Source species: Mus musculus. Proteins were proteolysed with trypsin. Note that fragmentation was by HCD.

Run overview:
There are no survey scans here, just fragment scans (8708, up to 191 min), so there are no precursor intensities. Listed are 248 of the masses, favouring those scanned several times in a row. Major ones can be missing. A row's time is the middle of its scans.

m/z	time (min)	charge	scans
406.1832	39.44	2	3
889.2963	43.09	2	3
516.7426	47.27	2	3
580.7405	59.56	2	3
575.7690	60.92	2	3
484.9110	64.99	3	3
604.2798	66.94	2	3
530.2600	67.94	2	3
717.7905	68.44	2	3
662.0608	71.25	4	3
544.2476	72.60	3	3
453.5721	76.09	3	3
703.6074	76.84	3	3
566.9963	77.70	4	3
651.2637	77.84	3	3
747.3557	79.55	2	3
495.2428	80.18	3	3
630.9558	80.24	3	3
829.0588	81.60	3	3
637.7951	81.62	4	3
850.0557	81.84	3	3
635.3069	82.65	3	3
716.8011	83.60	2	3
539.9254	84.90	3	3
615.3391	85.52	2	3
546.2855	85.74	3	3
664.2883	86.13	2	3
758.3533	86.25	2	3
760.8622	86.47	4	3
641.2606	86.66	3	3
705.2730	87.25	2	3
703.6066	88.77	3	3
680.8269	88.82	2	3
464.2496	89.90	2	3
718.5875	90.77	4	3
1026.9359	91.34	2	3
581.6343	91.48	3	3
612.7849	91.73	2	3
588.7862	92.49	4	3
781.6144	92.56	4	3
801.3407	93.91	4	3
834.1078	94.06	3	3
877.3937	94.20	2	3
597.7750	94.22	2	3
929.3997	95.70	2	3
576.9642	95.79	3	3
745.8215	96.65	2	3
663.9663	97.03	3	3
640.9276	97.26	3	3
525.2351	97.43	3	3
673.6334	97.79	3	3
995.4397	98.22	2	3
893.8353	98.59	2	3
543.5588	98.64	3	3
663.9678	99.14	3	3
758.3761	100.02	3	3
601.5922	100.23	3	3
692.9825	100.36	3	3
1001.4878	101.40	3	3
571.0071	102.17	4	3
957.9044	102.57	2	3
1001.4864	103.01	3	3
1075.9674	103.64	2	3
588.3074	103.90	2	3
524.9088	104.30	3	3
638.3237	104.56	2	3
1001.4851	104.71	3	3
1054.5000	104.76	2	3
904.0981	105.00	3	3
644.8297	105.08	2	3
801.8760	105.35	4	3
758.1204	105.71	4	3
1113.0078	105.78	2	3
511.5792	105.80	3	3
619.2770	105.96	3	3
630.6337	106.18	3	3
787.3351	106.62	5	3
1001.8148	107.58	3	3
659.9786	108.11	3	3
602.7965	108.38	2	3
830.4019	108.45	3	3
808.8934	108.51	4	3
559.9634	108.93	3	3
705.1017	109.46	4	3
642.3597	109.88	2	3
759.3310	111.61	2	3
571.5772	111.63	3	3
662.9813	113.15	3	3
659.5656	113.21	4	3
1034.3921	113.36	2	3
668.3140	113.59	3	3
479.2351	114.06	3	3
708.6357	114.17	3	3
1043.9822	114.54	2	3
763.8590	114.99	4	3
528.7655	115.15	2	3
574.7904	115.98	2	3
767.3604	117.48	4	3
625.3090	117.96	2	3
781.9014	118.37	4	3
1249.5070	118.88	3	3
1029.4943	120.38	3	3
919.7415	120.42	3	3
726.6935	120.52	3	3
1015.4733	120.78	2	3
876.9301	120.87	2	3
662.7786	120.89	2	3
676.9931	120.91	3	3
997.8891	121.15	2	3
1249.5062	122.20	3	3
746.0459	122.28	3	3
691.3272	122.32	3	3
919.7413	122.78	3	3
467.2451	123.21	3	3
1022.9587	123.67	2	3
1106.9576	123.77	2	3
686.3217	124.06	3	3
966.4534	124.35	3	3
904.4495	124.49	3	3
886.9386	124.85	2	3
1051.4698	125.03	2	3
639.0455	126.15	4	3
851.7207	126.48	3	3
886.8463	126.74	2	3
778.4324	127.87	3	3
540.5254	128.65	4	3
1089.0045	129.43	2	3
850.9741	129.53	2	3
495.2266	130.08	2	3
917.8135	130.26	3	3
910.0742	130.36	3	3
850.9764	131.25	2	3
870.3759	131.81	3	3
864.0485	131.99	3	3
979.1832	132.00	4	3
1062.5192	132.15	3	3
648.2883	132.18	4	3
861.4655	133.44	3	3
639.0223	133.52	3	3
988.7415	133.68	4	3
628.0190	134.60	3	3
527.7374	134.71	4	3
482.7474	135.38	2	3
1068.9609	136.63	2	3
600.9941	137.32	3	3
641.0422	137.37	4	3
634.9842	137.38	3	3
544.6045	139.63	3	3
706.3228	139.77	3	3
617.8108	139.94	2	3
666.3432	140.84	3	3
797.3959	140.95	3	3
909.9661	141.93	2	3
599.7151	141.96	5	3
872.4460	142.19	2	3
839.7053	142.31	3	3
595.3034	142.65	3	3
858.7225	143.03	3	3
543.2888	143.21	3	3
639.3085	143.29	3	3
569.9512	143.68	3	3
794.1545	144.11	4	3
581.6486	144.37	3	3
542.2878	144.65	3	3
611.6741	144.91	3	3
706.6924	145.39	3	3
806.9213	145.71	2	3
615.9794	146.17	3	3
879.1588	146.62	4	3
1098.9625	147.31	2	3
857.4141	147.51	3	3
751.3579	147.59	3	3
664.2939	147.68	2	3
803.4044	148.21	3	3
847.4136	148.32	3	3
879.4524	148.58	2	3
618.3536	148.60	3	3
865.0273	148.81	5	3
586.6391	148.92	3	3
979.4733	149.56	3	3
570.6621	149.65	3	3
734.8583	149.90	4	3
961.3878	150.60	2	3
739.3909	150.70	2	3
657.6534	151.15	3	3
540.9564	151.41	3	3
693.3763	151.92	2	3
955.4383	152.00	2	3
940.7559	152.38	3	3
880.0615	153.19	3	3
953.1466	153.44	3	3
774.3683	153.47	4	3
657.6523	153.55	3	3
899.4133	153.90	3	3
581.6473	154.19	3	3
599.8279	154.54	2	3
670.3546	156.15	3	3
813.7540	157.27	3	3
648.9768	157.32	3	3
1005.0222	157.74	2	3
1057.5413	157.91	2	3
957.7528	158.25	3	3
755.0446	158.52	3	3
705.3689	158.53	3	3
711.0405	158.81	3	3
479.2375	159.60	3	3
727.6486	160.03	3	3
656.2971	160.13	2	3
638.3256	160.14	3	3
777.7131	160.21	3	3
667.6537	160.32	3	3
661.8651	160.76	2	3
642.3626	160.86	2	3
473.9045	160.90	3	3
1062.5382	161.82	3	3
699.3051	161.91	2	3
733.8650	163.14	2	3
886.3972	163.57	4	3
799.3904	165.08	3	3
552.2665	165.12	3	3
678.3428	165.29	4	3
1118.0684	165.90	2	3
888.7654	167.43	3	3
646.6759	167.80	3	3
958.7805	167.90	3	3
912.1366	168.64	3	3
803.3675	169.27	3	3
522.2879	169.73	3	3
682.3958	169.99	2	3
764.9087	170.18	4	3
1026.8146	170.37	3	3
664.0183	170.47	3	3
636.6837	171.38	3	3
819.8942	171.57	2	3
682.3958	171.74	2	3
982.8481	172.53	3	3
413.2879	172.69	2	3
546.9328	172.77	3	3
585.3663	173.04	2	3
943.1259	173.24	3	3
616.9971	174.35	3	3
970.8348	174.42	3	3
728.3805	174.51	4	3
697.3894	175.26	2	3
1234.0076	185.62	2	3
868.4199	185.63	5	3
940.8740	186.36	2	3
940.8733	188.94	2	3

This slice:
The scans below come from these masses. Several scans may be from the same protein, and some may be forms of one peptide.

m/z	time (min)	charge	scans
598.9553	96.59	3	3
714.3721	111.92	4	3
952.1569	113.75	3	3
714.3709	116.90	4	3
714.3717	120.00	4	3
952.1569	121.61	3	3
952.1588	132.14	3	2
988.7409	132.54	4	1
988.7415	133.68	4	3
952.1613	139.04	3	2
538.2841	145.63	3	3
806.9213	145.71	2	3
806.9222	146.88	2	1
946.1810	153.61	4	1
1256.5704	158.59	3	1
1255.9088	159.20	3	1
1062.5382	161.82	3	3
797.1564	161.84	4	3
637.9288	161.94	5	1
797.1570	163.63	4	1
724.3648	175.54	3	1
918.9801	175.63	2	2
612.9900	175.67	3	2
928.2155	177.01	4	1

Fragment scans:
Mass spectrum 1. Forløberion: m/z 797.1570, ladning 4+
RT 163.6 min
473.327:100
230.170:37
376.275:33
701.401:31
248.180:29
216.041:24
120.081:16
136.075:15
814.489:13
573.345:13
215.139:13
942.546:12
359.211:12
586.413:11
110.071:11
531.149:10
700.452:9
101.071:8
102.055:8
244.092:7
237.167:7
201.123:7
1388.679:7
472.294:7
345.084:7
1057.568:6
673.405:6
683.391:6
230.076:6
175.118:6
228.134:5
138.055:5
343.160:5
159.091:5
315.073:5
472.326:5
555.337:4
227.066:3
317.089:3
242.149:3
What each peak is: y1 +K(+229.16) 376.275; y2 +P 473.327; y2(2+) 237.167; y3 +L 586.413; y4 +N 700.452; b1 +(+229.16)-E 359.211; b2 +I 472.294; b3 +T 573.345; b4 +Q 701.401; b5 +I 814.489; b6 +Q 942.546; b7 +D 1057.568; b3-H2O 555.337; b4-H2O 683.391; a4 673.405; internal IT 215.139; internal IN 228.134; internal ND 230.076; internal QI 242.149; internal QD 244.092; internal Y(+79.97)A 315.073; internal TY(+79.97)-CO 317.089; internal NDI 343.160; internal TY(+79.97) 345.084; internal TY(+79.97)AD 531.149; imm(Q) 101.071; imm(E) 102.055; imm(Y) 136.075; imm(Y(ph)) 216.041; cleaved tag 230.170
Leading candidate: (+229.16)-EITQIQDTNDINDITY(+79.97)ADLNLPK(+229.16), 75% / (+229.16)-EITQIQDTNDINDIT(+79.97)YADLNLPK(+229.16), 15% / (+229.16)-EITQIQDT(+79.97)NDINDITYADLNLPK(+229.16), 10%
Localization is not certain.
From: a variant or close relative of Tyrosine-protein phosphatase non-receptor type substrate 1 (Sirpa, P97797)

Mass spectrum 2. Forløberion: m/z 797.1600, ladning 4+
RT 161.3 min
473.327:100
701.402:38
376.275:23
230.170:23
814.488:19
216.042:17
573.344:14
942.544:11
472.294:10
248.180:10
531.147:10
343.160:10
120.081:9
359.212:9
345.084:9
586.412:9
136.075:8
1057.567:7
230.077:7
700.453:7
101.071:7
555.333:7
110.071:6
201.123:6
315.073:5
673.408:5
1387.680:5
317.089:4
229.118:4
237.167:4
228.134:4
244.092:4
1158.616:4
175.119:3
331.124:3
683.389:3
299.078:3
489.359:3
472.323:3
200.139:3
What each peak is: y1 +K(+229.16) 376.275; y2 +P 473.327; y2(2+) 237.167; y3 +L 586.412; y4 +N 700.453; b1 +(+229.16)-E 359.212; b2 +I 472.294; b3 +T 573.344; b4 +Q 701.402; b5 +I 814.488; b6 +Q 942.544; b7 +D 1057.567; b8 +T 1158.616; b10 +ND 1387.680; b3-H2O 555.333; b4-H2O 683.389; a4 673.408; internal IN-CO 200.139; internal DI-CO 201.123; internal IN 228.134; internal DI 229.118; internal ND 230.077; internal QD 244.092; internal Y(+79.97)A 315.073; internal TY(+79.97)-CO 317.089; internal DTN 331.124; internal NDI 343.160; internal TY(+79.97) 345.084; internal TY(+79.97)AD 531.147; imm(Q) 101.071; imm(Y) 136.075; imm(Y(ph)) 216.042; cleaved tag 230.170
Leading candidate: (+229.16)-EITQIQDTNDINDITY(+79.97)ADLNLPK(+229.16), 80% / (+229.16)-EITQIQDTNDINDIT(+79.97)YADLNLPK(+229.16), 15%
Localization is not certain.
From: a variant or close relative of Tyrosine-protein phosphatase non-receptor type substrate 1 (Sirpa, P97797)

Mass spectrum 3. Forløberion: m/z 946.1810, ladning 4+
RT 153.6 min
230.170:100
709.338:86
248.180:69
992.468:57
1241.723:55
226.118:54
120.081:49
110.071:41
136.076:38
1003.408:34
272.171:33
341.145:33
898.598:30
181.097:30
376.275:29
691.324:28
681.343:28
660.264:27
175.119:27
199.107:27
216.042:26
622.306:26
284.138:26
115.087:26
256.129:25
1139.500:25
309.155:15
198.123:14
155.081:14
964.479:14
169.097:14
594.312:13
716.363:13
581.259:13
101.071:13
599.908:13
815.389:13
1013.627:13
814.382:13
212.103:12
What each peak is: y1 +R 175.119; y2 +P 272.171; y6 898.598; y7 +D 1013.627; y9 +PM 1241.723; b4 622.306; b5 +S 709.338; b7 +PW 992.468; b8 +M(+15.99) 1139.500; b5-H2O 691.324; a4 594.312; a5 681.343; a7 964.479; internal PQD 341.145; internal PQDGFD 660.264; imm(Q) 101.071; imm(F) 120.081; imm(Y) 136.076; imm(Y(ph)) 216.042; cleaved tag 230.170
Leading candidate: (+229.16)-SMSSSPWM(+15.99)PQDGFDPSDY(+79.97)AEPMDAVVK(+229.16)PR, 85% / (+229.16)-SMSSSPWM(+15.99)PQDGFDPS(+79.97)DYAEPMDAVVK(+229.16)PR, 5%
Localization is not certain.
From: Rho GTPase-activating protein 35 (Arhgap35, Q91YM2)

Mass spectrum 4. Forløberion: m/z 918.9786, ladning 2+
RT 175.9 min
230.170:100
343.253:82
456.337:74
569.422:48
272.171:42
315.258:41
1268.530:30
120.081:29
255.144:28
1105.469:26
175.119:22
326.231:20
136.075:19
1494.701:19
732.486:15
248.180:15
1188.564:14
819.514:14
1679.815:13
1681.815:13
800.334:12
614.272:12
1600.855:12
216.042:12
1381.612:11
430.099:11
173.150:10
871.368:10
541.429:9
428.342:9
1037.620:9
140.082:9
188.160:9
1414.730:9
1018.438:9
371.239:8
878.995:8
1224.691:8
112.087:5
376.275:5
What each peak is: y1 +R 175.119; y2 +P 272.171; y3 +V 371.239; y4 +Y(+79.97) 614.272; y6 +GE 800.334; y7 +A 871.368; y8 +F 1018.438; y9 +S 1105.469; y10 +Y 1268.530; y11 +I 1381.612; y12 +L 1494.701; b1 +(+229.16)-L 343.253; b2 +L 456.337; b3 +I 569.422; b4 +Y 732.486; b5 +S 819.514; b7 +FA 1037.620; y2-NH3 255.144; a1 315.258; a2 428.342; a3 541.429; internal GEY(+79.97) 430.099; imm(R-NH3) 112.087; imm(F) 120.081; imm(Y) 136.075; imm(Y(ph)) 216.042; cleaved tag 230.170
Leading candidate: (+229.16)-LLIYSFAGEY(+79.97)VPR, 99%
From: Tyrosine-protein phosphatase non-receptor type substrate 1 (Sirpa, P97797)

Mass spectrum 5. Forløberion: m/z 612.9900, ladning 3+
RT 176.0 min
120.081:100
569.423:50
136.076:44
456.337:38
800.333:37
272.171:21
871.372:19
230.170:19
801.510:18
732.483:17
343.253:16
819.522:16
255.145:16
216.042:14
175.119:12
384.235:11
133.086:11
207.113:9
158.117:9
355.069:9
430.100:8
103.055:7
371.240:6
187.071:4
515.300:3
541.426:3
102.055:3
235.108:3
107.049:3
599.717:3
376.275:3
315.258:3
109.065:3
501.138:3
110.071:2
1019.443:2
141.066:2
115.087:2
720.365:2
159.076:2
Same neutral mass as scan 4, at another charge and at about the same time. Shared peaks include scan 4's b3, b4, b5, y1, y2, y3, y6 and y7.
What each peak is: y1 +R 175.119; y2 +P 272.171; y3 +V 371.240; y6 +GEY(+79.97) 800.333; y7 +A 871.372; b1 +(+229.16)-L 343.253; b2 +L 456.337; b3 +I 569.423; b4 +Y 732.483; b5 +S 819.522; y2-NH3 255.145; b5-H2O 801.510; a1 315.258; a3 541.426; internal GE-CO 159.076; internal GE 187.071; internal SF-CO 207.113; internal SF 235.108; internal GEY(+79.97) 430.100; internal AGEY(+79.97) 501.138; imm(E) 102.055; imm(F) 120.081; imm(Y) 136.076; imm(Y(ph)) 216.042; cleaved tag 230.170
Leading candidate: (+229.16)-LLIYSFAGEY(+79.97)VPR, 99%
From: Tyrosine-protein phosphatase non-receptor type substrate 1 (Sirpa, P97797)

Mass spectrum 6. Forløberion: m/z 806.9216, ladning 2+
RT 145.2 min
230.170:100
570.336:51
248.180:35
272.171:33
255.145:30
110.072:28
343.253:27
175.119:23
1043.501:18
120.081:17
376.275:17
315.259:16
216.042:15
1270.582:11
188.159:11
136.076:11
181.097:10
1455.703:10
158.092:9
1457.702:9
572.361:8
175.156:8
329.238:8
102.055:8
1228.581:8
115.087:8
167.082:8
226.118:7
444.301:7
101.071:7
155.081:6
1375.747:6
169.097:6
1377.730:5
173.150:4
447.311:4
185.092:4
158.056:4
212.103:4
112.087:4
What each peak is: y1 +R 175.119; y2 +P 272.171; y6 570.336; y11 1270.582; b1 +(+229.16)-I 343.253; b2 +T 444.301; b3 +Q 572.361; b6 +Y(+79.97)LD 1043.501; b9 +AGG 1228.581; y1-NH3 158.092; y2-NH3 255.145; a1 315.259; imm(Q) 101.071; imm(R-NH3) 112.087; imm(Y) 136.076; imm(Y(ph)) 216.042; cleaved tag 230.170
Leading candidate: (+229.16)-ITQY(+79.97)LDAGGIPR, 99%
From: Calcium/calmodulin-dependent protein kinase type II subunit alpha (Camk2a, P11798)

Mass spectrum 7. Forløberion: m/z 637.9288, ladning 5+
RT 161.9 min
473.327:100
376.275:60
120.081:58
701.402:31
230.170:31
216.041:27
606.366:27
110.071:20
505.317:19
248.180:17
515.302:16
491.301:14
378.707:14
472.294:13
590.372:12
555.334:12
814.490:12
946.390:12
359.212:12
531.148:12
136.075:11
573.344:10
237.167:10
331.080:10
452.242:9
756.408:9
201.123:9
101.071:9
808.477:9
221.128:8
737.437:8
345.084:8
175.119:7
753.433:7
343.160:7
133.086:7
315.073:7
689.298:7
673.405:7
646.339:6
What each peak is: y1 +K(+229.16) 376.275; y2 +P 473.327; y2(2+) 237.167; b1 +(+229.16)-E 359.212; b2 +I 472.294; b3 +T 573.344; b4 +Q 701.402; b5 +I 814.490; y7-H2O(2+) 491.301; b3-H2O 555.334; a4 673.405; internal Y(+79.97)A 315.073; internal NDI 343.160; internal TY(+79.97) 345.084; internal TY(+79.97)AD 531.148; imm(Q) 101.071; imm(Y) 136.075; imm(Y(ph)) 216.041; cleaved tag 230.170
Leading candidate: (+229.16)-EITQIQDTNDINDITY(+79.97)ADLNLPK(+229.16), 75% / (+229.16)-EITQIQDT(+79.97)NDINDITYADLNLPK(+229.16), 5% / (+229.16)-EITQIQDTNDINDIT(+79.97)YADLNLPK(+229.16), 5%
Localization is not certain.
From: a variant or close relative of Tyrosine-protein phosphatase non-receptor type substrate 1 (Sirpa, P97797)

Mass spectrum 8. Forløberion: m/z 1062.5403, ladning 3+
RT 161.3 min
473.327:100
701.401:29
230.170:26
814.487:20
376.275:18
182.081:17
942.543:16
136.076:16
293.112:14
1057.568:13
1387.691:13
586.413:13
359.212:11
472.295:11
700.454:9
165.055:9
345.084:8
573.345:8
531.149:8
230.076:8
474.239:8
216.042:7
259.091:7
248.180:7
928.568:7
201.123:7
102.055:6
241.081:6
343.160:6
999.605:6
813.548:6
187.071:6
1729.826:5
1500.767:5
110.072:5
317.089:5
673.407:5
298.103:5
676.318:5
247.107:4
What each peak is: y1 +K(+229.16) 376.275; y2 +P 473.327; y3 +L 586.413; y4 +N 700.454; y6 +DL 928.568; y7 +A 999.605; b1 +(+229.16)-E 359.212; b2 +I 472.295; b3 +T 573.345; b4 +Q 701.401; b5 +I 814.487; b6 +Q 942.543; b7 +D 1057.568; b10 +TND 1387.691; b11 +I 1500.767; b13 +ND 1729.826; a4 673.407; internal AD 187.071; internal ND 230.076; internal TY(+79.97)-CO 317.089; internal NDI 343.160; internal TY(+79.97) 345.084; internal TY(+79.97)AD 531.149; imm(E) 102.055; imm(Y) 136.076; imm(Y(ph)) 216.042; cleaved tag 230.170
Leading candidate: (+229.16)-EITQIQDTNDINDITY(+79.97)ADLNLPK(+229.16), 80% / (+229.16)-EITQIQDTNDINDIT(+79.97)YADLNLPK(+229.16), 20%
Localization is not certain.
From: a variant or close relative of Tyrosine-protein phosphatase non-receptor type substrate 1 (Sirpa, P97797)

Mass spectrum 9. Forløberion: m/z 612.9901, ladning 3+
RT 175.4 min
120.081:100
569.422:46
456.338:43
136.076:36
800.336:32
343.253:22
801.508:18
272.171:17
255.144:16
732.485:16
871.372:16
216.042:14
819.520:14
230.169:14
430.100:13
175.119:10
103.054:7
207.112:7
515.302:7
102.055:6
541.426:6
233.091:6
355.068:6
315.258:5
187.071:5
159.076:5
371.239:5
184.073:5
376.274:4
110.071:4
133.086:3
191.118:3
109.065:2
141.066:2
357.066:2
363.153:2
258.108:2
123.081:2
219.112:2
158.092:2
Same precursor as scan 5. The peaks in common include scan 5's b3, b4, b5, y1, y2, y3, y6 and y7.
What each peak is: y1 +R 175.119; y2 +P 272.171; y3 +V 371.239; y6 +GEY(+79.97) 800.336; y7 +A 871.372; b1 +(+229.16)-L 343.253; b2 +L 456.338; b3 +I 569.422; b4 +Y 732.485; b5 +S 819.520; y1-NH3 158.092; y2-NH3 255.144; y5-H2O(2+) 363.153; b5-H2O 801.508; a1 315.258; a3 541.426; internal GE-CO 159.076; internal GE 187.071; internal FA-CO 191.118; internal FA 219.112; internal AGE 258.108; internal GEY(+79.97) 430.100; imm(E) 102.055; imm(F) 120.081; imm(Y) 136.076; imm(Y(ph)) 216.042; cleaved tag 230.169
Leading candidate: (+229.16)-LLIYSFAGEY(+79.97)VPR, 99%
From: Tyrosine-protein phosphatase non-receptor type substrate 1 (Sirpa, P97797)

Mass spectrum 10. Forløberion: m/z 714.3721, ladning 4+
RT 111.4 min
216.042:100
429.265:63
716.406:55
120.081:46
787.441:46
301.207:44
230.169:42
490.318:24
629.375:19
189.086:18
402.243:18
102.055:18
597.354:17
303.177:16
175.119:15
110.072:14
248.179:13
What each peak is: y1 +R 175.119; y2 +Q 303.177; y3 +V 402.243; y5 +VQ 629.375; y6 +S 716.406; y7 +A 787.441; b1 +(+229.16)-A 301.207; b2 +Q 429.265; b4 +PA 597.354; imm(E) 102.055; imm(F) 120.081; cleaved tag 230.169
Leading candidate: (+229.16)-AQPAPK(+229.16)PEPSFS(+79.97)EYASVQVQR, 45% / (+229.16)-AQPAPK(+229.16)PEPS(+79.97)FSEYASVQVQR, 30% / (+229.16)-AQPAPK(+229.16)PEPSFSEY(+79.97)ASVQVQR, 15%
Localization is not certain.
From: Tyrosine-protein phosphatase non-receptor type substrate 1 (Sirpa, P97797)

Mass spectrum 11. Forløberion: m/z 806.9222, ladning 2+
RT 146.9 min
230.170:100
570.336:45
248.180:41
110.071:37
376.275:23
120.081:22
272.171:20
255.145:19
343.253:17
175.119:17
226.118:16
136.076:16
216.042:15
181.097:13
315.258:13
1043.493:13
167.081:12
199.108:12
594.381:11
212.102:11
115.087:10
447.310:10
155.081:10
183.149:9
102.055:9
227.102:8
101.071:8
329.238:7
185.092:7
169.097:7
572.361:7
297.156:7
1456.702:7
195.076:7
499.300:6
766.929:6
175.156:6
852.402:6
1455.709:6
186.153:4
Same precursor as scan 6, but 2 min later. Recurring here: scan 6's b1, b3, b6, y1, y2 and y6.
What each peak is: y1 +R 175.119; y2 +P 272.171; y5 +GGI 499.300; y6 +A 570.336; b1 +(+229.16)-I 343.253; b3 +TQ 572.361; b6 +Y(+79.97)LD 1043.493; y2-NH3 255.145; a1 315.258; imm(Q) 101.071; imm(Y) 136.076; imm(Y(ph)) 216.042; cleaved tag 230.170
Leading candidate: (+229.16)-ITQY(+79.97)LDAGGIPR, 99%
From: Calcium/calmodulin-dependent protein kinase type II subunit alpha (Camk2a, P11798)

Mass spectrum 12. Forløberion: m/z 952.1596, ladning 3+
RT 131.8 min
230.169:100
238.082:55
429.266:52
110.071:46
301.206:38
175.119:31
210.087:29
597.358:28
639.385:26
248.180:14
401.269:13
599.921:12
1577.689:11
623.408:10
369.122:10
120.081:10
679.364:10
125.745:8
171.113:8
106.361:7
What each peak is: y1 +R 175.119; y13 1577.689; b1 +(+229.16)-A 301.206; b2 +Q 429.266; b4 +PA 597.358; b8(2+) 639.385; a2 401.269; internal PAPK(+229.16) 623.408; imm(F) 120.081; cleaved tag 230.169
Leading candidate: (+229.16)-AQPAPK(+229.16)PEPSFSEY(+79.97)ASVQVQR, 70% / (+229.16)-AQPAPK(+229.16)PEPSFSEYAS(+79.97)VQVQR, 10% / (+229.16)-AQPAPK(+229.16)PEPSFS(+79.97)EYASVQVQR, 5%
Localization is not certain.
From: Tyrosine-protein phosphatase non-receptor type substrate 1 (Sirpa, P97797)

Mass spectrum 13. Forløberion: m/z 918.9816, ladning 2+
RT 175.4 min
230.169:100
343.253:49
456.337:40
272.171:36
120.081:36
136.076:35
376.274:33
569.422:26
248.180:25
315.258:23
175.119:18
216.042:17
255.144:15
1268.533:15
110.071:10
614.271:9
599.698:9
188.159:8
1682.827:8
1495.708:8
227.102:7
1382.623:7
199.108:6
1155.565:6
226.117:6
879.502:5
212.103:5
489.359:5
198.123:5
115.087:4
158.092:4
Same neutral mass as scan 9, at another charge and at about the same time. Recurring here: scan 9's b1, b2, b3, y1 and y2.
What each peak is: y1 +R 175.119; y2 +P 272.171; y4 +Y(+79.97)V 614.271; y10 1268.533; b1 +(+229.16)-L 343.253; b2 +L 456.337; b3 +I 569.422; y1-NH3 158.092; y2-NH3 255.144; a1 315.258; imm(F) 120.081; imm(Y) 136.076; imm(Y(ph)) 216.042; cleaved tag 230.169
Leading candidate: (+229.16)-LLIYSFAGEY(+79.97)VPR, 90% / (+229.16)-LLIY(+79.97)SFAGEYVPR, 10%
Localization is not certain.
From: Tyrosine-protein phosphatase non-receptor type substrate 1 (Sirpa, P97797)

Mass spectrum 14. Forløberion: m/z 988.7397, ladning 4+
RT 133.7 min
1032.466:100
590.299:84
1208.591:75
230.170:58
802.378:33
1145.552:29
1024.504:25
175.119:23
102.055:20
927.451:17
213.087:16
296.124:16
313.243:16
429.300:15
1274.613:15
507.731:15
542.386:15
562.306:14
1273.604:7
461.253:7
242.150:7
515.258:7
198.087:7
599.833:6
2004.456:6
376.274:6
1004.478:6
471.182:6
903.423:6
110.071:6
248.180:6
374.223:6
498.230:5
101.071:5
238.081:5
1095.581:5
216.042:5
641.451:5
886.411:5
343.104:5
What each peak is: y1 +R 175.119; y5 515.258; y9 927.451; y10 +P 1024.504; y12 +PS 1208.591; b2 +(+229.16)-GS 374.223; b3 +S 461.253; b4 +E 590.299; b6 +PD 802.378; b7 +T 903.423; b8 +E 1032.466; b9 +I 1145.552; b10 +Q 1273.604; y5-NH3 498.230; a4 562.306; a8 1004.478; internal PD 213.087; internal IQ 242.150; internal VY(+79.97) 343.104; internal AK(+229.16) 429.300; internal LAK(+229.16) 542.386; internal VLAK(+229.16) 641.451; imm(Q) 101.071; imm(E) 102.055; imm(Y(ph)) 216.042; cleaved tag 230.170
Leading candidate: (+229.16)-GSSEPDTEIQSGGGTEVY(+79.97)VLAK(+229.16)PSPPEVSGPADR, 75% / (+229.16)-GSSEPDTEIQS(+79.97)GGGTEVYVLAK(+229.16)PSPPEVSGPADR, 5% / (+229.16)-GSSEPDTEIQSGGGT(+79.97)EVYVLAK(+229.16)PSPPEVSGPADR, 5%
Localization is not certain.
From: Tyrosine-protein phosphatase non-receptor type substrate 1 (Sirpa, P97797)

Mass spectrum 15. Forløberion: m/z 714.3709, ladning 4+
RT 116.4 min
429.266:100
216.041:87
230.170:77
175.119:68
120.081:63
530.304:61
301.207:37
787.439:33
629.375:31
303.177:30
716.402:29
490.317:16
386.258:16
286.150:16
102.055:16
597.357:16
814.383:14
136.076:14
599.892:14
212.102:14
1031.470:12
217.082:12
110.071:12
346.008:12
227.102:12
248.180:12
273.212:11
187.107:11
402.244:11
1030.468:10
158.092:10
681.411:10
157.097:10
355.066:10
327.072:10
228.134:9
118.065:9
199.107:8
What each peak is: y1 +R 175.119; y2 +Q 303.177; y3 +V 402.244; y4 +Q 530.304; y5 +V 629.375; y6 +S 716.402; y7 +A 787.439; y8 +Y(+79.97) 1030.468; b1 +(+229.16)-A 301.207; b2 +Q 429.266; b4 +PA 597.357; y1-NH3 158.092; y2-NH3 286.150; a1 273.212; internal SV 187.107; internal PE-CO 199.107; internal SE 217.082; internal PE 227.102; internal VQ 228.134; internal PK(+229.16)PE 681.411; imm(E) 102.055; imm(F) 120.081; imm(Y) 136.076; imm(Y(ph)) 216.041; cleaved tag 230.170; y8 isotope 1031.470
Leading candidate: (+229.16)-AQPAPK(+229.16)PEPSFSEY(+79.97)ASVQVQR, 90%
From: Tyrosine-protein phosphatase non-receptor type substrate 1 (Sirpa, P97797)

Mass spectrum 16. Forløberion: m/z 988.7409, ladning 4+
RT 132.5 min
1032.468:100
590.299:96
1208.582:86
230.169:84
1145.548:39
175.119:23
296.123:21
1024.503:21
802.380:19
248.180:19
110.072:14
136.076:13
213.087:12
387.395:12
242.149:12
What each peak is: y1 +R 175.119; y10 1024.503; y12 +PS 1208.582; b4 590.299; b6 +PD 802.380; b8 +TE 1032.468; b9 +I 1145.548; internal PD 213.087; internal IQ 242.149; imm(Y) 136.076; cleaved tag 230.169
Leading candidate: (+229.16)-GSSEPDTEIQSGGGTEVY(+79.97)VLAK(+229.16)PSPPEVSGPADR, 55%
From: Tyrosine-protein phosphatase non-receptor type substrate 1 (Sirpa, P97797), if the peptide is right

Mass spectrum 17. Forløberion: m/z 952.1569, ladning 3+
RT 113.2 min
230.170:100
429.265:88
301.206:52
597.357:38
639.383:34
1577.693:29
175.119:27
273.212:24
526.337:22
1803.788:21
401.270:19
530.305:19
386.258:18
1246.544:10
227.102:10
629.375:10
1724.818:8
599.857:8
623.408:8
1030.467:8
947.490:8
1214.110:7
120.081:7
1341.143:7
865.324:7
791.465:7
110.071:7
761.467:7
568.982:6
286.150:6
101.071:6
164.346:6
The same neutral mass as scan 15, at another charge, but 3 min earlier. The peaks in common include scan 15's b1, b2, b4, y1, y4, y5 and y8.
What each peak is: y1 +R 175.119; y4 +QVQ 530.305; y5 +V 629.375; y8 +Y(+79.97)AS 1030.467; y10 +SE 1246.544; y13 +PSF 1577.693; y15 +PE 1803.788; b1 +(+229.16)-A 301.206; b2 +Q 429.265; b4 +PA 597.357; b6(2+) +PK(+229.16) 526.337; b8(2+) +PE 639.383; y2-NH3 286.150; a1 273.212; a2 401.270; internal PE 227.102; internal PAPK(+229.16) 623.408; imm(Q) 101.071; imm(F) 120.081; cleaved tag 230.170
Leading candidate: (+229.16)-AQPAPK(+229.16)PEPSFSEY(+79.97)ASVQVQR, 98%
From: Tyrosine-protein phosphatase non-receptor type substrate 1 (Sirpa, P97797)

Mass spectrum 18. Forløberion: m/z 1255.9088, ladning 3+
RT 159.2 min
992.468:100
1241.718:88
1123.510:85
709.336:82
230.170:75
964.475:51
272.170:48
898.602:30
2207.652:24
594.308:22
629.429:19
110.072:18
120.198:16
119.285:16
Compared with scan 3, the neutral mass is about 15.99 Da lighter. Shared peaks include that scan's b5, b7, y2, y6 and y9. Moved by the same mass: that scan's b8 to 1123.510.
What each peak is: y2 +PR 272.170; y3 +K(+229.16) 629.429; y6 +AVV 898.602; y9 +PMD 1241.718; b5 709.336; b7 +PW 992.468; b8 +M 1123.510; a7 964.475; cleaved tag 230.170
Leading candidate: (+229.16)-SMSSSPWMPQDGFDPSDY(+79.97)AEPMDAVVK(+229.16)PR, 70% / (+229.16)-SMSSSPWMPQDGFDPS(+79.97)DYAEPMDAVVK(+229.16)PR, 20%
Localization is not certain.
From: Rho GTPase-activating protein 35 (Arhgap35, Q91YM2)

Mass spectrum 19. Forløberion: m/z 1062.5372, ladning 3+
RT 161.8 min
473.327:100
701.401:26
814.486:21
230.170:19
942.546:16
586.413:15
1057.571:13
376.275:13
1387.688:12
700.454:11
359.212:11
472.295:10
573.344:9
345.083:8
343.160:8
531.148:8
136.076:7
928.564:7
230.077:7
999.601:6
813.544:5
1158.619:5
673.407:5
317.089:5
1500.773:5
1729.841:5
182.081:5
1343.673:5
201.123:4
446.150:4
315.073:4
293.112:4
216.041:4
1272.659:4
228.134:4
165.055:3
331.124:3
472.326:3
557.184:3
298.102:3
What each peak is: y1 +K(+229.16) 376.275; y2 +P 473.327; y3 +L 586.413; y4 +N 700.454; y5 +L 813.544; y6 +D 928.564; y7 +A 999.601; y9 +TY(+79.97) 1343.673; b1 +(+229.16)-E 359.212; b2 +I 472.295; b3 +T 573.344; b4 +Q 701.401; b5 +I 814.486; b6 +Q 942.546; b7 +D 1057.571; b8 +T 1158.619; b9 +N 1272.659; b10 +D 1387.688; b11 +I 1500.773; b13 +ND 1729.841; a4 673.407; internal IN 228.134; internal ND 230.077; internal Y(+79.97)A 315.073; internal TY(+79.97)-CO 317.089; internal DTN 331.124; internal NDI 343.160; internal TY(+79.97) 345.083; internal DTND 446.150; internal TY(+79.97)AD 531.148; imm(Y) 136.076; imm(Y(ph)) 216.041; cleaved tag 230.170
Leading candidate: (+229.16)-EITQIQDTNDINDITY(+79.97)ADLNLPK(+229.16), 90% / (+229.16)-EITQIQDTNDINDIT(+79.97)YADLNLPK(+229.16), 10%
Localization is not certain.
From: a variant or close relative of Tyrosine-protein phosphatase non-receptor type substrate 1 (Sirpa, P97797)

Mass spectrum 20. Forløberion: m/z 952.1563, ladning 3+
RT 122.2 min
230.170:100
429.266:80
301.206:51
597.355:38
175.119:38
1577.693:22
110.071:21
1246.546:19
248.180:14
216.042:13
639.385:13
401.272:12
The same precursor as scan 17, but 9 min later. Shared peaks include that scan's b1, b2, b4, b8(2+), y1, y10 and y13.
What each peak is: y1 +R 175.119; y10 1246.546; y13 +PSF 1577.693; b1 +(+229.16)-A 301.206; b2 +Q 429.266; b4 +PA 597.355; b8(2+) 639.385; a2 401.272; imm(Y(ph)) 216.042; cleaved tag 230.170
Leading candidate: (+229.16)-AQPAPK(+229.16)PEPSFSEY(+79.97)ASVQVQR, 85%
From: Tyrosine-protein phosphatase non-receptor type substrate 1 (Sirpa, P97797)

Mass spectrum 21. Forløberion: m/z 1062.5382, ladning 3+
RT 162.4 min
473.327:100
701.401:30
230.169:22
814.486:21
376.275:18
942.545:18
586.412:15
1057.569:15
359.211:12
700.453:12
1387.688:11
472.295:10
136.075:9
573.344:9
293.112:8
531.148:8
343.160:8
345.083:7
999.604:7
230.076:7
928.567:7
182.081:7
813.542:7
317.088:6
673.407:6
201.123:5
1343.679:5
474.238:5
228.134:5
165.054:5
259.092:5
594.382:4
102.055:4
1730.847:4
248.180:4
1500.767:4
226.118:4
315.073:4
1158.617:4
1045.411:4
The same precursor as scan 19. The peaks in common include scan 19's y1, y2, y3, y4, y5, y6, y7 and y9.
What each peak is: y1 +K(+229.16) 376.275; y2 +P 473.327; y3 +L 586.412; y4 +N 700.453; y5 +L 813.542; y6 +D 928.567; y7 +A 999.604; y9 +TY(+79.97) 1343.679; b1 +(+229.16)-E 359.211; b2 +I 472.295; b3 +T 573.344; b4 +Q 701.401; b5 +I 814.486; b6 +Q 942.545; b7 +D 1057.569; b8 +T 1158.617; b10 +ND 1387.688; b11 +I 1500.767; a4 673.407; internal IN 228.134; internal ND 230.076; internal Y(+79.97)A 315.073; internal TY(+79.97)-CO 317.088; internal NDI 343.160; internal TY(+79.97) 345.083; internal TY(+79.97)AD 531.148; imm(E) 102.055; imm(Y) 136.075; cleaved tag 230.169
Leading candidate: (+229.16)-EITQIQDTNDINDITY(+79.97)ADLNLPK(+229.16), 85% / (+229.16)-EITQIQDTNDINDIT(+79.97)YADLNLPK(+229.16), 15%
Localization is not certain.
From: a variant or close relative of Tyrosine-protein phosphatase non-receptor type substrate 1 (Sirpa, P97797)

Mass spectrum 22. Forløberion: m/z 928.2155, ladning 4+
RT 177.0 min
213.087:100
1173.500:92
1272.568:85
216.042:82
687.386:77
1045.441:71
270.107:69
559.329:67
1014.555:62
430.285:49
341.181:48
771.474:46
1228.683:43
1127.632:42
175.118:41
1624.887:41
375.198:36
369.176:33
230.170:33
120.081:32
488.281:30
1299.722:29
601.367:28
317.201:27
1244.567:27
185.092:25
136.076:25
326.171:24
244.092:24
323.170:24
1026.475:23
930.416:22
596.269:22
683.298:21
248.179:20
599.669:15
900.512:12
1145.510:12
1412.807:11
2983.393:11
What each peak is: y1 +R 175.118; y3 +AE 375.198; y4 +L 488.281; y5 +L 601.367; y7 +GI 771.474; y8 +E 900.512; y9 +N 1014.555; y10 +L 1127.632; y11 +T 1228.683; y12 +A 1299.722; y13 +L 1412.807; y15 +PD 1624.887; b1 +(+229.16)-S 317.201; b2 +L 430.285; b3 +E 559.329; b4 +Q 687.386; b5 +Y(+79.97) 930.416; b6 +D 1045.441; b7 +Q 1173.500; b8 +V 1272.568; a7 1145.510; a8 1244.567; internal PD-CO 185.092; internal PD 213.087; internal DQ 244.092; internal PDG 270.107; internal LPD 326.171; internal VPDG 369.176; imm(Y) 136.076; imm(Y(ph)) 216.042; cleaved tag 230.170
Leading candidate: (+229.16)-SLEQY(+79.97)DQVPDGVSGTSLPDLATLNEGILLAER, 99%
From: Epidermal growth factor receptor substrate 15-like 1 (Eps15l1, Q60902)

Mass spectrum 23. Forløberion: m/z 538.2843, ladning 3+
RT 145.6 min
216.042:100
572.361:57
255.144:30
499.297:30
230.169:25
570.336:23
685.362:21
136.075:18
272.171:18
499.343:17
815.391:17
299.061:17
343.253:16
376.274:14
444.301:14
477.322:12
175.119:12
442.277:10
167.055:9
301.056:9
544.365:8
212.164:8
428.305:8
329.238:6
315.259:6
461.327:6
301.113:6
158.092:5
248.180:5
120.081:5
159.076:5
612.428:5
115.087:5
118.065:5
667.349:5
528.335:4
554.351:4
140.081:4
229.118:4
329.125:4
Same neutral mass as scan 11, at another charge. The peaks in common include scan 11's b1, b3, y1, y2, y5 and y6.
What each peak is: y1 +R 175.119; y2 +P 272.171; y4 +GI 442.277; y5 +G 499.297; y6 +A 570.336; y7 +D 685.362; b1 +(+229.16)-I 343.253; b2 +T 444.301; b3 +Q 572.361; b4 +Y(+79.97) 815.391; y1-NH3 158.092; y2-NH3 255.144; y7-H2O 667.349; b3-H2O 554.351; a1 315.259; a3 544.365; internal LD 229.118; internal DAGG 301.113; imm(Y) 136.075; imm(Y(ph)) 216.042; cleaved tag 230.169
Leading candidate: (+229.16)-ITQY(+79.97)LDAGGIPR, 99%
From: Calcium/calmodulin-dependent protein kinase type II subunit alpha (Camk2a, P11798)

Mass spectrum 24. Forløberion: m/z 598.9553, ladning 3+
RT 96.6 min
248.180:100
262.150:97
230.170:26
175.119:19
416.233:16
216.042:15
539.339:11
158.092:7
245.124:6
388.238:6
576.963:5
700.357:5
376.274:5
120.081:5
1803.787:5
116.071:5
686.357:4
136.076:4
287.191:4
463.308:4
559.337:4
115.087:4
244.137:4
What each peak is: no ion series assigned
Leading candidate: unassigned

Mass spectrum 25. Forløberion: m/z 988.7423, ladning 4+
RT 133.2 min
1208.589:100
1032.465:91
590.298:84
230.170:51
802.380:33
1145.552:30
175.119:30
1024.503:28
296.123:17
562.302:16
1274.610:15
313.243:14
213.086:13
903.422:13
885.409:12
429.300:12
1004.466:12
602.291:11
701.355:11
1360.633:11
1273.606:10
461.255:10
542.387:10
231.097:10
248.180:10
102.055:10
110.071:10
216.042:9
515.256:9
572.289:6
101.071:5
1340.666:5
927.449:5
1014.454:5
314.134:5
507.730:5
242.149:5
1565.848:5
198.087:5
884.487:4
What each peak is: y1 +R 175.119; y5 515.256; y6 +S 602.291; y7 +V 701.355; y9 +PE 927.449; y10 +P 1024.503; y12 +PS 1208.589; y13 +K(+229.16) 1565.848; b3 +(+229.16)-GSS 461.255; b4 +E 590.298; b6 +PD 802.380; b7 +T 903.422; b8 +E 1032.465; b9 +I 1145.552; b10 +Q 1273.606; b11 +S 1360.633; b4-H2O 572.289; b7-H2O 885.409; b8-H2O 1014.454; a4 562.302; a8 1004.466; internal PD 213.086; internal TE 231.097; internal IQ 242.149; internal SEP-H2O 296.123; internal SEP 314.134; internal AK(+229.16) 429.300; internal LAK(+229.16) 542.387; imm(Q) 101.071; imm(E) 102.055; imm(Y(ph)) 216.042; cleaved tag 230.170; b10 isotope 1274.610
Leading candidate: (+229.16)-GSSEPDTEIQSGGGTEVY(+79.97)VLAK(+229.16)PSPPEVSGPADR, 75% / (+229.16)-GSSEPDTEIQSGGGT(+79.97)EVYVLAK(+229.16)PSPPEVSGPADR, 10% / (+229.16)-GSSEPDTEIQS(+79.97)GGGTEVYVLAK(+229.16)PSPPEVSGPADR, 5%
Localization is not certain.
From: Tyrosine-protein phosphatase non-receptor type substrate 1 (Sirpa, P97797)

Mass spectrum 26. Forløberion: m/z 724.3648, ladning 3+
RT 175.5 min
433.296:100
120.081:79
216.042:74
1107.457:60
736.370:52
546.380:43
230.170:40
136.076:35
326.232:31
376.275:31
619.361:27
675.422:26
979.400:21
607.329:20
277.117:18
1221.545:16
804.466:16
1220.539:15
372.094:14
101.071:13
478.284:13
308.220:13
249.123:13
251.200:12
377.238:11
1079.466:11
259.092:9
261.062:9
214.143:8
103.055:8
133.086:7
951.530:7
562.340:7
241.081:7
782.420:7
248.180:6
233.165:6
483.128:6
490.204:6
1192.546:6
What each peak is: y1 +K(+229.16) 376.275; y2 +G 433.296; y3 +L 546.380; y4 +E 675.422; y5 +E 804.466; y6 +F 951.530; b1 +(+229.16)-F 377.238; b2 +T 478.284; b3 +E 607.329; b4 +E 736.370; b5 +Y(+79.97) 979.400; b6 +Q 1107.457; b7 +L 1220.539; a6 1079.466; a7 1192.546; internal EE-H2O 241.081; internal FE-CO 249.123; internal EE 259.092; internal FE 277.117; internal Y(+79.97)Q 372.094; imm(Q) 101.071; imm(F) 120.081; imm(Y) 136.076; imm(Y(ph)) 216.042; cleaved tag 230.170; b7 isotope 1221.545
Leading candidate: (+229.16)-FTEEY(+79.97)QLFEELGK(+229.16), 99%
From: Calcium/calmodulin-dependent protein kinase type II subunit alpha (Camk2a, P11798)

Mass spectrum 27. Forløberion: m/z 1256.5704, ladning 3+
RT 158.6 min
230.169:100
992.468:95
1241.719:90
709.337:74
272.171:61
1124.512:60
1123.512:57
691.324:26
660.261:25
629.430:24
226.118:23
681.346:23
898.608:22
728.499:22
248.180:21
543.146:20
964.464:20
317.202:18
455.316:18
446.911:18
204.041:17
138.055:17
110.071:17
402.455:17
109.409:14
What each peak is: y2 +PR 272.171; y3 +K(+229.16) 629.430; y4 +V 728.499; y6 +AV 898.608; y9 +PMD 1241.719; b1 +(+229.16)-S 317.202; b5 709.337; b7 +PW 992.468; b8 +M 1123.512; b5-H2O 691.324; a5 681.346; internal PQ 226.118; internal K(+229.16)P 455.316; internal PSDY(+79.97) 543.146; internal PQDGFD 660.261; cleaved tag 230.169; b8 isotope 1124.512
Leading candidate: (+229.16)-SMSSSPWMPQDGFDPSDY(+79.97)AEPMDAVVK(+229.16)PR at M+2, 50% / (+229.16)-SMSSSPWMPQDGFDPS(+79.97)DYAEPMDAVVK(+229.16)PR at M+2, 35% / (+229.16)-SMSSSPWMPQ(+0.98)DGFDPS(+79.97)DYAEPMDAVVK(+229.16)PR at M+1, 5%
From: Rho GTPase-activating protein 35 (Arhgap35, Q91YM2)

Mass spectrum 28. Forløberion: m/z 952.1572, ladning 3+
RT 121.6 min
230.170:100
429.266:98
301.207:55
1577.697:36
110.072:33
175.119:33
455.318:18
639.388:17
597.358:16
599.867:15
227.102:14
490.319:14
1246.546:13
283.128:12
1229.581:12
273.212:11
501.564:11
The same precursor as scan 17, but 8 min later. Shared peaks include scan 17's b1, b2, b4, b8(2+), y1, y10 and y13.
What each peak is: y1 +R 175.119; y10 1246.546; y13 +PSF 1577.697; b1 +(+229.16)-A 301.207; b2 +Q 429.266; b4 +PA 597.358; b8(2+) 639.388; a1 273.212; internal PE 227.102; internal PK(+229.16) 455.318; cleaved tag 230.170
Leading candidate: (+229.16)-AQPAPK(+229.16)PEPSFSEY(+79.97)ASVQVQR, 90%
From: Tyrosine-protein phosphatase non-receptor type substrate 1 (Sirpa, P97797)

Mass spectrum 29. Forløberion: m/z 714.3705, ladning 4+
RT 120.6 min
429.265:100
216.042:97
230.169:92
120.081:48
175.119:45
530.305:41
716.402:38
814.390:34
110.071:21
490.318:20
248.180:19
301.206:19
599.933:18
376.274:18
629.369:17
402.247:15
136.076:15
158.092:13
Same precursor as scan 15, but 4 min later. Shared peaks include that scan's b1, b2, y1, y3, y4, y5 and y6.
What each peak is: y1 +R 175.119; y3 +VQ 402.247; y4 +Q 530.305; y5 +V 629.369; y6 +S 716.402; b1 +(+229.16)-A 301.206; b2 +Q 429.265; y1-NH3 158.092; imm(F) 120.081; imm(Y) 136.076; imm(Y(ph)) 216.042; cleaved tag 230.169
Leading candidate: (+229.16)-AQPAPK(+229.16)PEPSFSEY(+79.97)ASVQVQR, 55% / (+229.16)-AQPAPK(+229.16)PEPSFS(+79.97)EYASVQVQR, 20% / (+229.16)-AQPAPK(+229.16)PEPS(+79.97)FSEYASVQVQR, 10%
Localization is not certain.
From: Tyrosine-protein phosphatase non-receptor type substrate 1 (Sirpa, P97797)

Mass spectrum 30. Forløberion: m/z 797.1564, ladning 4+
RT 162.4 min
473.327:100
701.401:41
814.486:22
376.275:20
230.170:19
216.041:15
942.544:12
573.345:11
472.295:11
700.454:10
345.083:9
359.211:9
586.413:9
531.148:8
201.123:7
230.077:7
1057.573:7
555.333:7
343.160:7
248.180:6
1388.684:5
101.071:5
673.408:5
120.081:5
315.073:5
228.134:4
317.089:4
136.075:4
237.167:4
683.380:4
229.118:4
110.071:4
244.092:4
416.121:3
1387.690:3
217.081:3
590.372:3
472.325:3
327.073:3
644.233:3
Same neutral mass as scan 21, in a different charge state and at about the same time. Recurring here: that scan's b5, b6, b7, b10, y1, y2, y3 and y4.
What each peak is: y1 +K(+229.16) 376.275; y2 +P 473.327; y2(2+) 237.167; y3 +L 586.413; y4 +N 700.454; b1 +(+229.16)-E 359.211; b2 +I 472.295; b3 +T 573.345; b4 +Q 701.401; b5 +I 814.486; b6 +Q 942.544; b7 +D 1057.573; b10 +TND 1387.690; b3-H2O 555.333; a4 673.408; internal DI-CO 201.123; internal DT 217.081; internal IN 228.134; internal DI 229.118; internal ND 230.077; internal QD 244.092; internal Y(+79.97)A 315.073; internal TY(+79.97)-CO 317.089; internal TY(+79.97)-H2O 327.073; internal NDI 343.160; internal TY(+79.97) 345.083; internal TY(+79.97)A 416.121; internal TY(+79.97)AD 531.148; imm(Q) 101.071; imm(Y) 136.075; imm(Y(ph)) 216.041; cleaved tag 230.170; b10 isotope 1388.684
Leading candidate: (+229.16)-EITQIQDTNDINDITY(+79.97)ADLNLPK(+229.16), 80% / (+229.16)-EITQIQDTNDINDIT(+79.97)YADLNLPK(+229.16), 15%
Localization is not certain.
From: a variant or close relative of Tyrosine-protein phosphatase non-receptor type substrate 1 (Sirpa, P97797)

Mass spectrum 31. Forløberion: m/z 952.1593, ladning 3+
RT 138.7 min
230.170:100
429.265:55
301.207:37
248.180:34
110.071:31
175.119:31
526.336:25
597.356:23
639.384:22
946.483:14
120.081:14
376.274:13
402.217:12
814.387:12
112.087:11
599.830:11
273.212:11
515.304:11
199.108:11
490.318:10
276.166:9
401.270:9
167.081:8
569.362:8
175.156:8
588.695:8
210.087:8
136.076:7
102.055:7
The same neutral mass as scan 15, at another charge, but 22 min later. Shared peaks include scan 15's b1, b2, b4 and y1.
What each peak is: y1 +R 175.119; b1 +(+229.16)-A 301.207; b2 +Q 429.265; b4 +PA 597.356; b6(2+) +PK(+229.16) 526.336; b8(2+) +PE 639.384; a1 273.212; a2 401.270; a4 569.362; precursor-NH3(3+) 946.483; imm(E) 102.055; imm(R-NH3) 112.087; imm(F) 120.081; imm(Y) 136.076; cleaved tag 230.170
Leading candidate: (+229.16)-AQPAPK(+229.16)PEPSFSEY(+79.97)ASVQVQR, 60% / (+229.16)-AQPAPK(+229.16)PEPSFSEYAS(+79.97)VQVQR, 15% / (+229.16)-AQPAPK(+229.16)PEPSFS(+79.97)EYASVQVQR, 10% / (+229.16)-AQPAPK(+229.16)PEPS(+79.97)FSEYASVQVQR, 5%
Localization is not certain.
From: Tyrosine-protein phosphatase non-receptor type substrate 1 (Sirpa, P97797)

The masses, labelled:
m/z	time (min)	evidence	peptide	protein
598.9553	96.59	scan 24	unknown	-
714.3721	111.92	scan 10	(+229.16)-AQPAPK(+229.16)PEPSFS(+79.97)EYASVQVQR (site uncertain)	Sirpa
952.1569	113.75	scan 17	(+229.16)-AQPAPK(+229.16)PEPSFSEY(+79.97)ASVQVQR	Sirpa
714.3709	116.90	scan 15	(+229.16)-AQPAPK(+229.16)PEPSFSEY(+79.97)ASVQVQR	Sirpa
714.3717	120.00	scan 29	(+229.16)-AQPAPK(+229.16)PEPSFSEY(+79.97)ASVQVQR (site uncertain)	Sirpa
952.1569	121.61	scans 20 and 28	(+229.16)-AQPAPK(+229.16)PEPSFSEY(+79.97)ASVQVQR	Sirpa
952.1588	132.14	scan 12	(+229.16)-AQPAPK(+229.16)PEPSFSEY(+79.97)ASVQVQR (site uncertain)	Sirpa
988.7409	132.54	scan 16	(+229.16)-GSSEPDTEIQSGGGTEVY(+79.97)VLAK(+229.16)PSPPEVSGPADR (uncertain)	Sirpa, if the peptide is right
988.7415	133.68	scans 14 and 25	(+229.16)-GSSEPDTEIQSGGGTEVY(+79.97)VLAK(+229.16)PSPPEVSGPADR (site uncertain)	Sirpa
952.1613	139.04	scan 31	(+229.16)-AQPAPK(+229.16)PEPSFSEY(+79.97)ASVQVQR (site uncertain)	Sirpa
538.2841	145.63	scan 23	(+229.16)-ITQY(+79.97)LDAGGIPR	Camk2a
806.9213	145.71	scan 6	(+229.16)-ITQY(+79.97)LDAGGIPR	Camk2a
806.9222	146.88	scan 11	(+229.16)-ITQY(+79.97)LDAGGIPR	Camk2a
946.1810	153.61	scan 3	(+229.16)-SMSSSPWM(+15.99)PQDGFDPSDY(+79.97)AEPMDAVVK(+229.16)PR (site uncertain)	Arhgap35
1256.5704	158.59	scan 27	(+229.16)-SMSSSPWMPQDGFDPSDY(+79.97)AEPMDAVVK(+229.16)PR at M+2 (modification uncertain)	Arhgap35
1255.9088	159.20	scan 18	(+229.16)-SMSSSPWMPQDGFDPSDY(+79.97)AEPMDAVVK(+229.16)PR (site uncertain)	Arhgap35
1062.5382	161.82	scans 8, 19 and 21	(+229.16)-EITQIQDTNDINDITY(+79.97)ADLNLPK(+229.16) (site uncertain)	a variant or close relative of Sirpa
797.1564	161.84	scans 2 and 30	(+229.16)-EITQIQDTNDINDITY(+79.97)ADLNLPK(+229.16) (site uncertain)	a variant or close relative of Sirpa
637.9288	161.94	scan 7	(+229.16)-EITQIQDTNDINDITY(+79.97)ADLNLPK(+229.16) (site uncertain)	a variant or close relative of Sirpa
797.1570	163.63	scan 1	(+229.16)-EITQIQDTNDINDITY(+79.97)ADLNLPK(+229.16) (site uncertain)	a variant or close relative of Sirpa
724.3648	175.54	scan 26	(+229.16)-FTEEY(+79.97)QLFEELGK(+229.16)	Camk2a
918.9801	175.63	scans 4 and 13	(+229.16)-LLIYSFAGEY(+79.97)VPR	Sirpa
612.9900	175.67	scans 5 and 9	(+229.16)-LLIYSFAGEY(+79.97)VPR	Sirpa
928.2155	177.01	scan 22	(+229.16)-SLEQY(+79.97)DQVPDGVSGTSLPDLATLNEGILLAER	Eps15l1

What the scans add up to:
- Scans 1, 2, 4, 5, 7, 8, 9, 10, 12, 13, 14, 15, 17, 19, 20, 21, 25, 28, 29, 30 and 31: 4 peptides of Tyrosine-protein phosphatase non-receptor type substrate 1 (Sirpa, P97797) or of its close relatives. Scan 16 may belong here too.
- Scans 6, 11, 23 and 26: 2 peptides of Calcium/calmodulin-dependent protein kinase type II subunit alpha (Camk2a, P11798). These scans cover residues 9-21 and 434-445 of its 478 residues.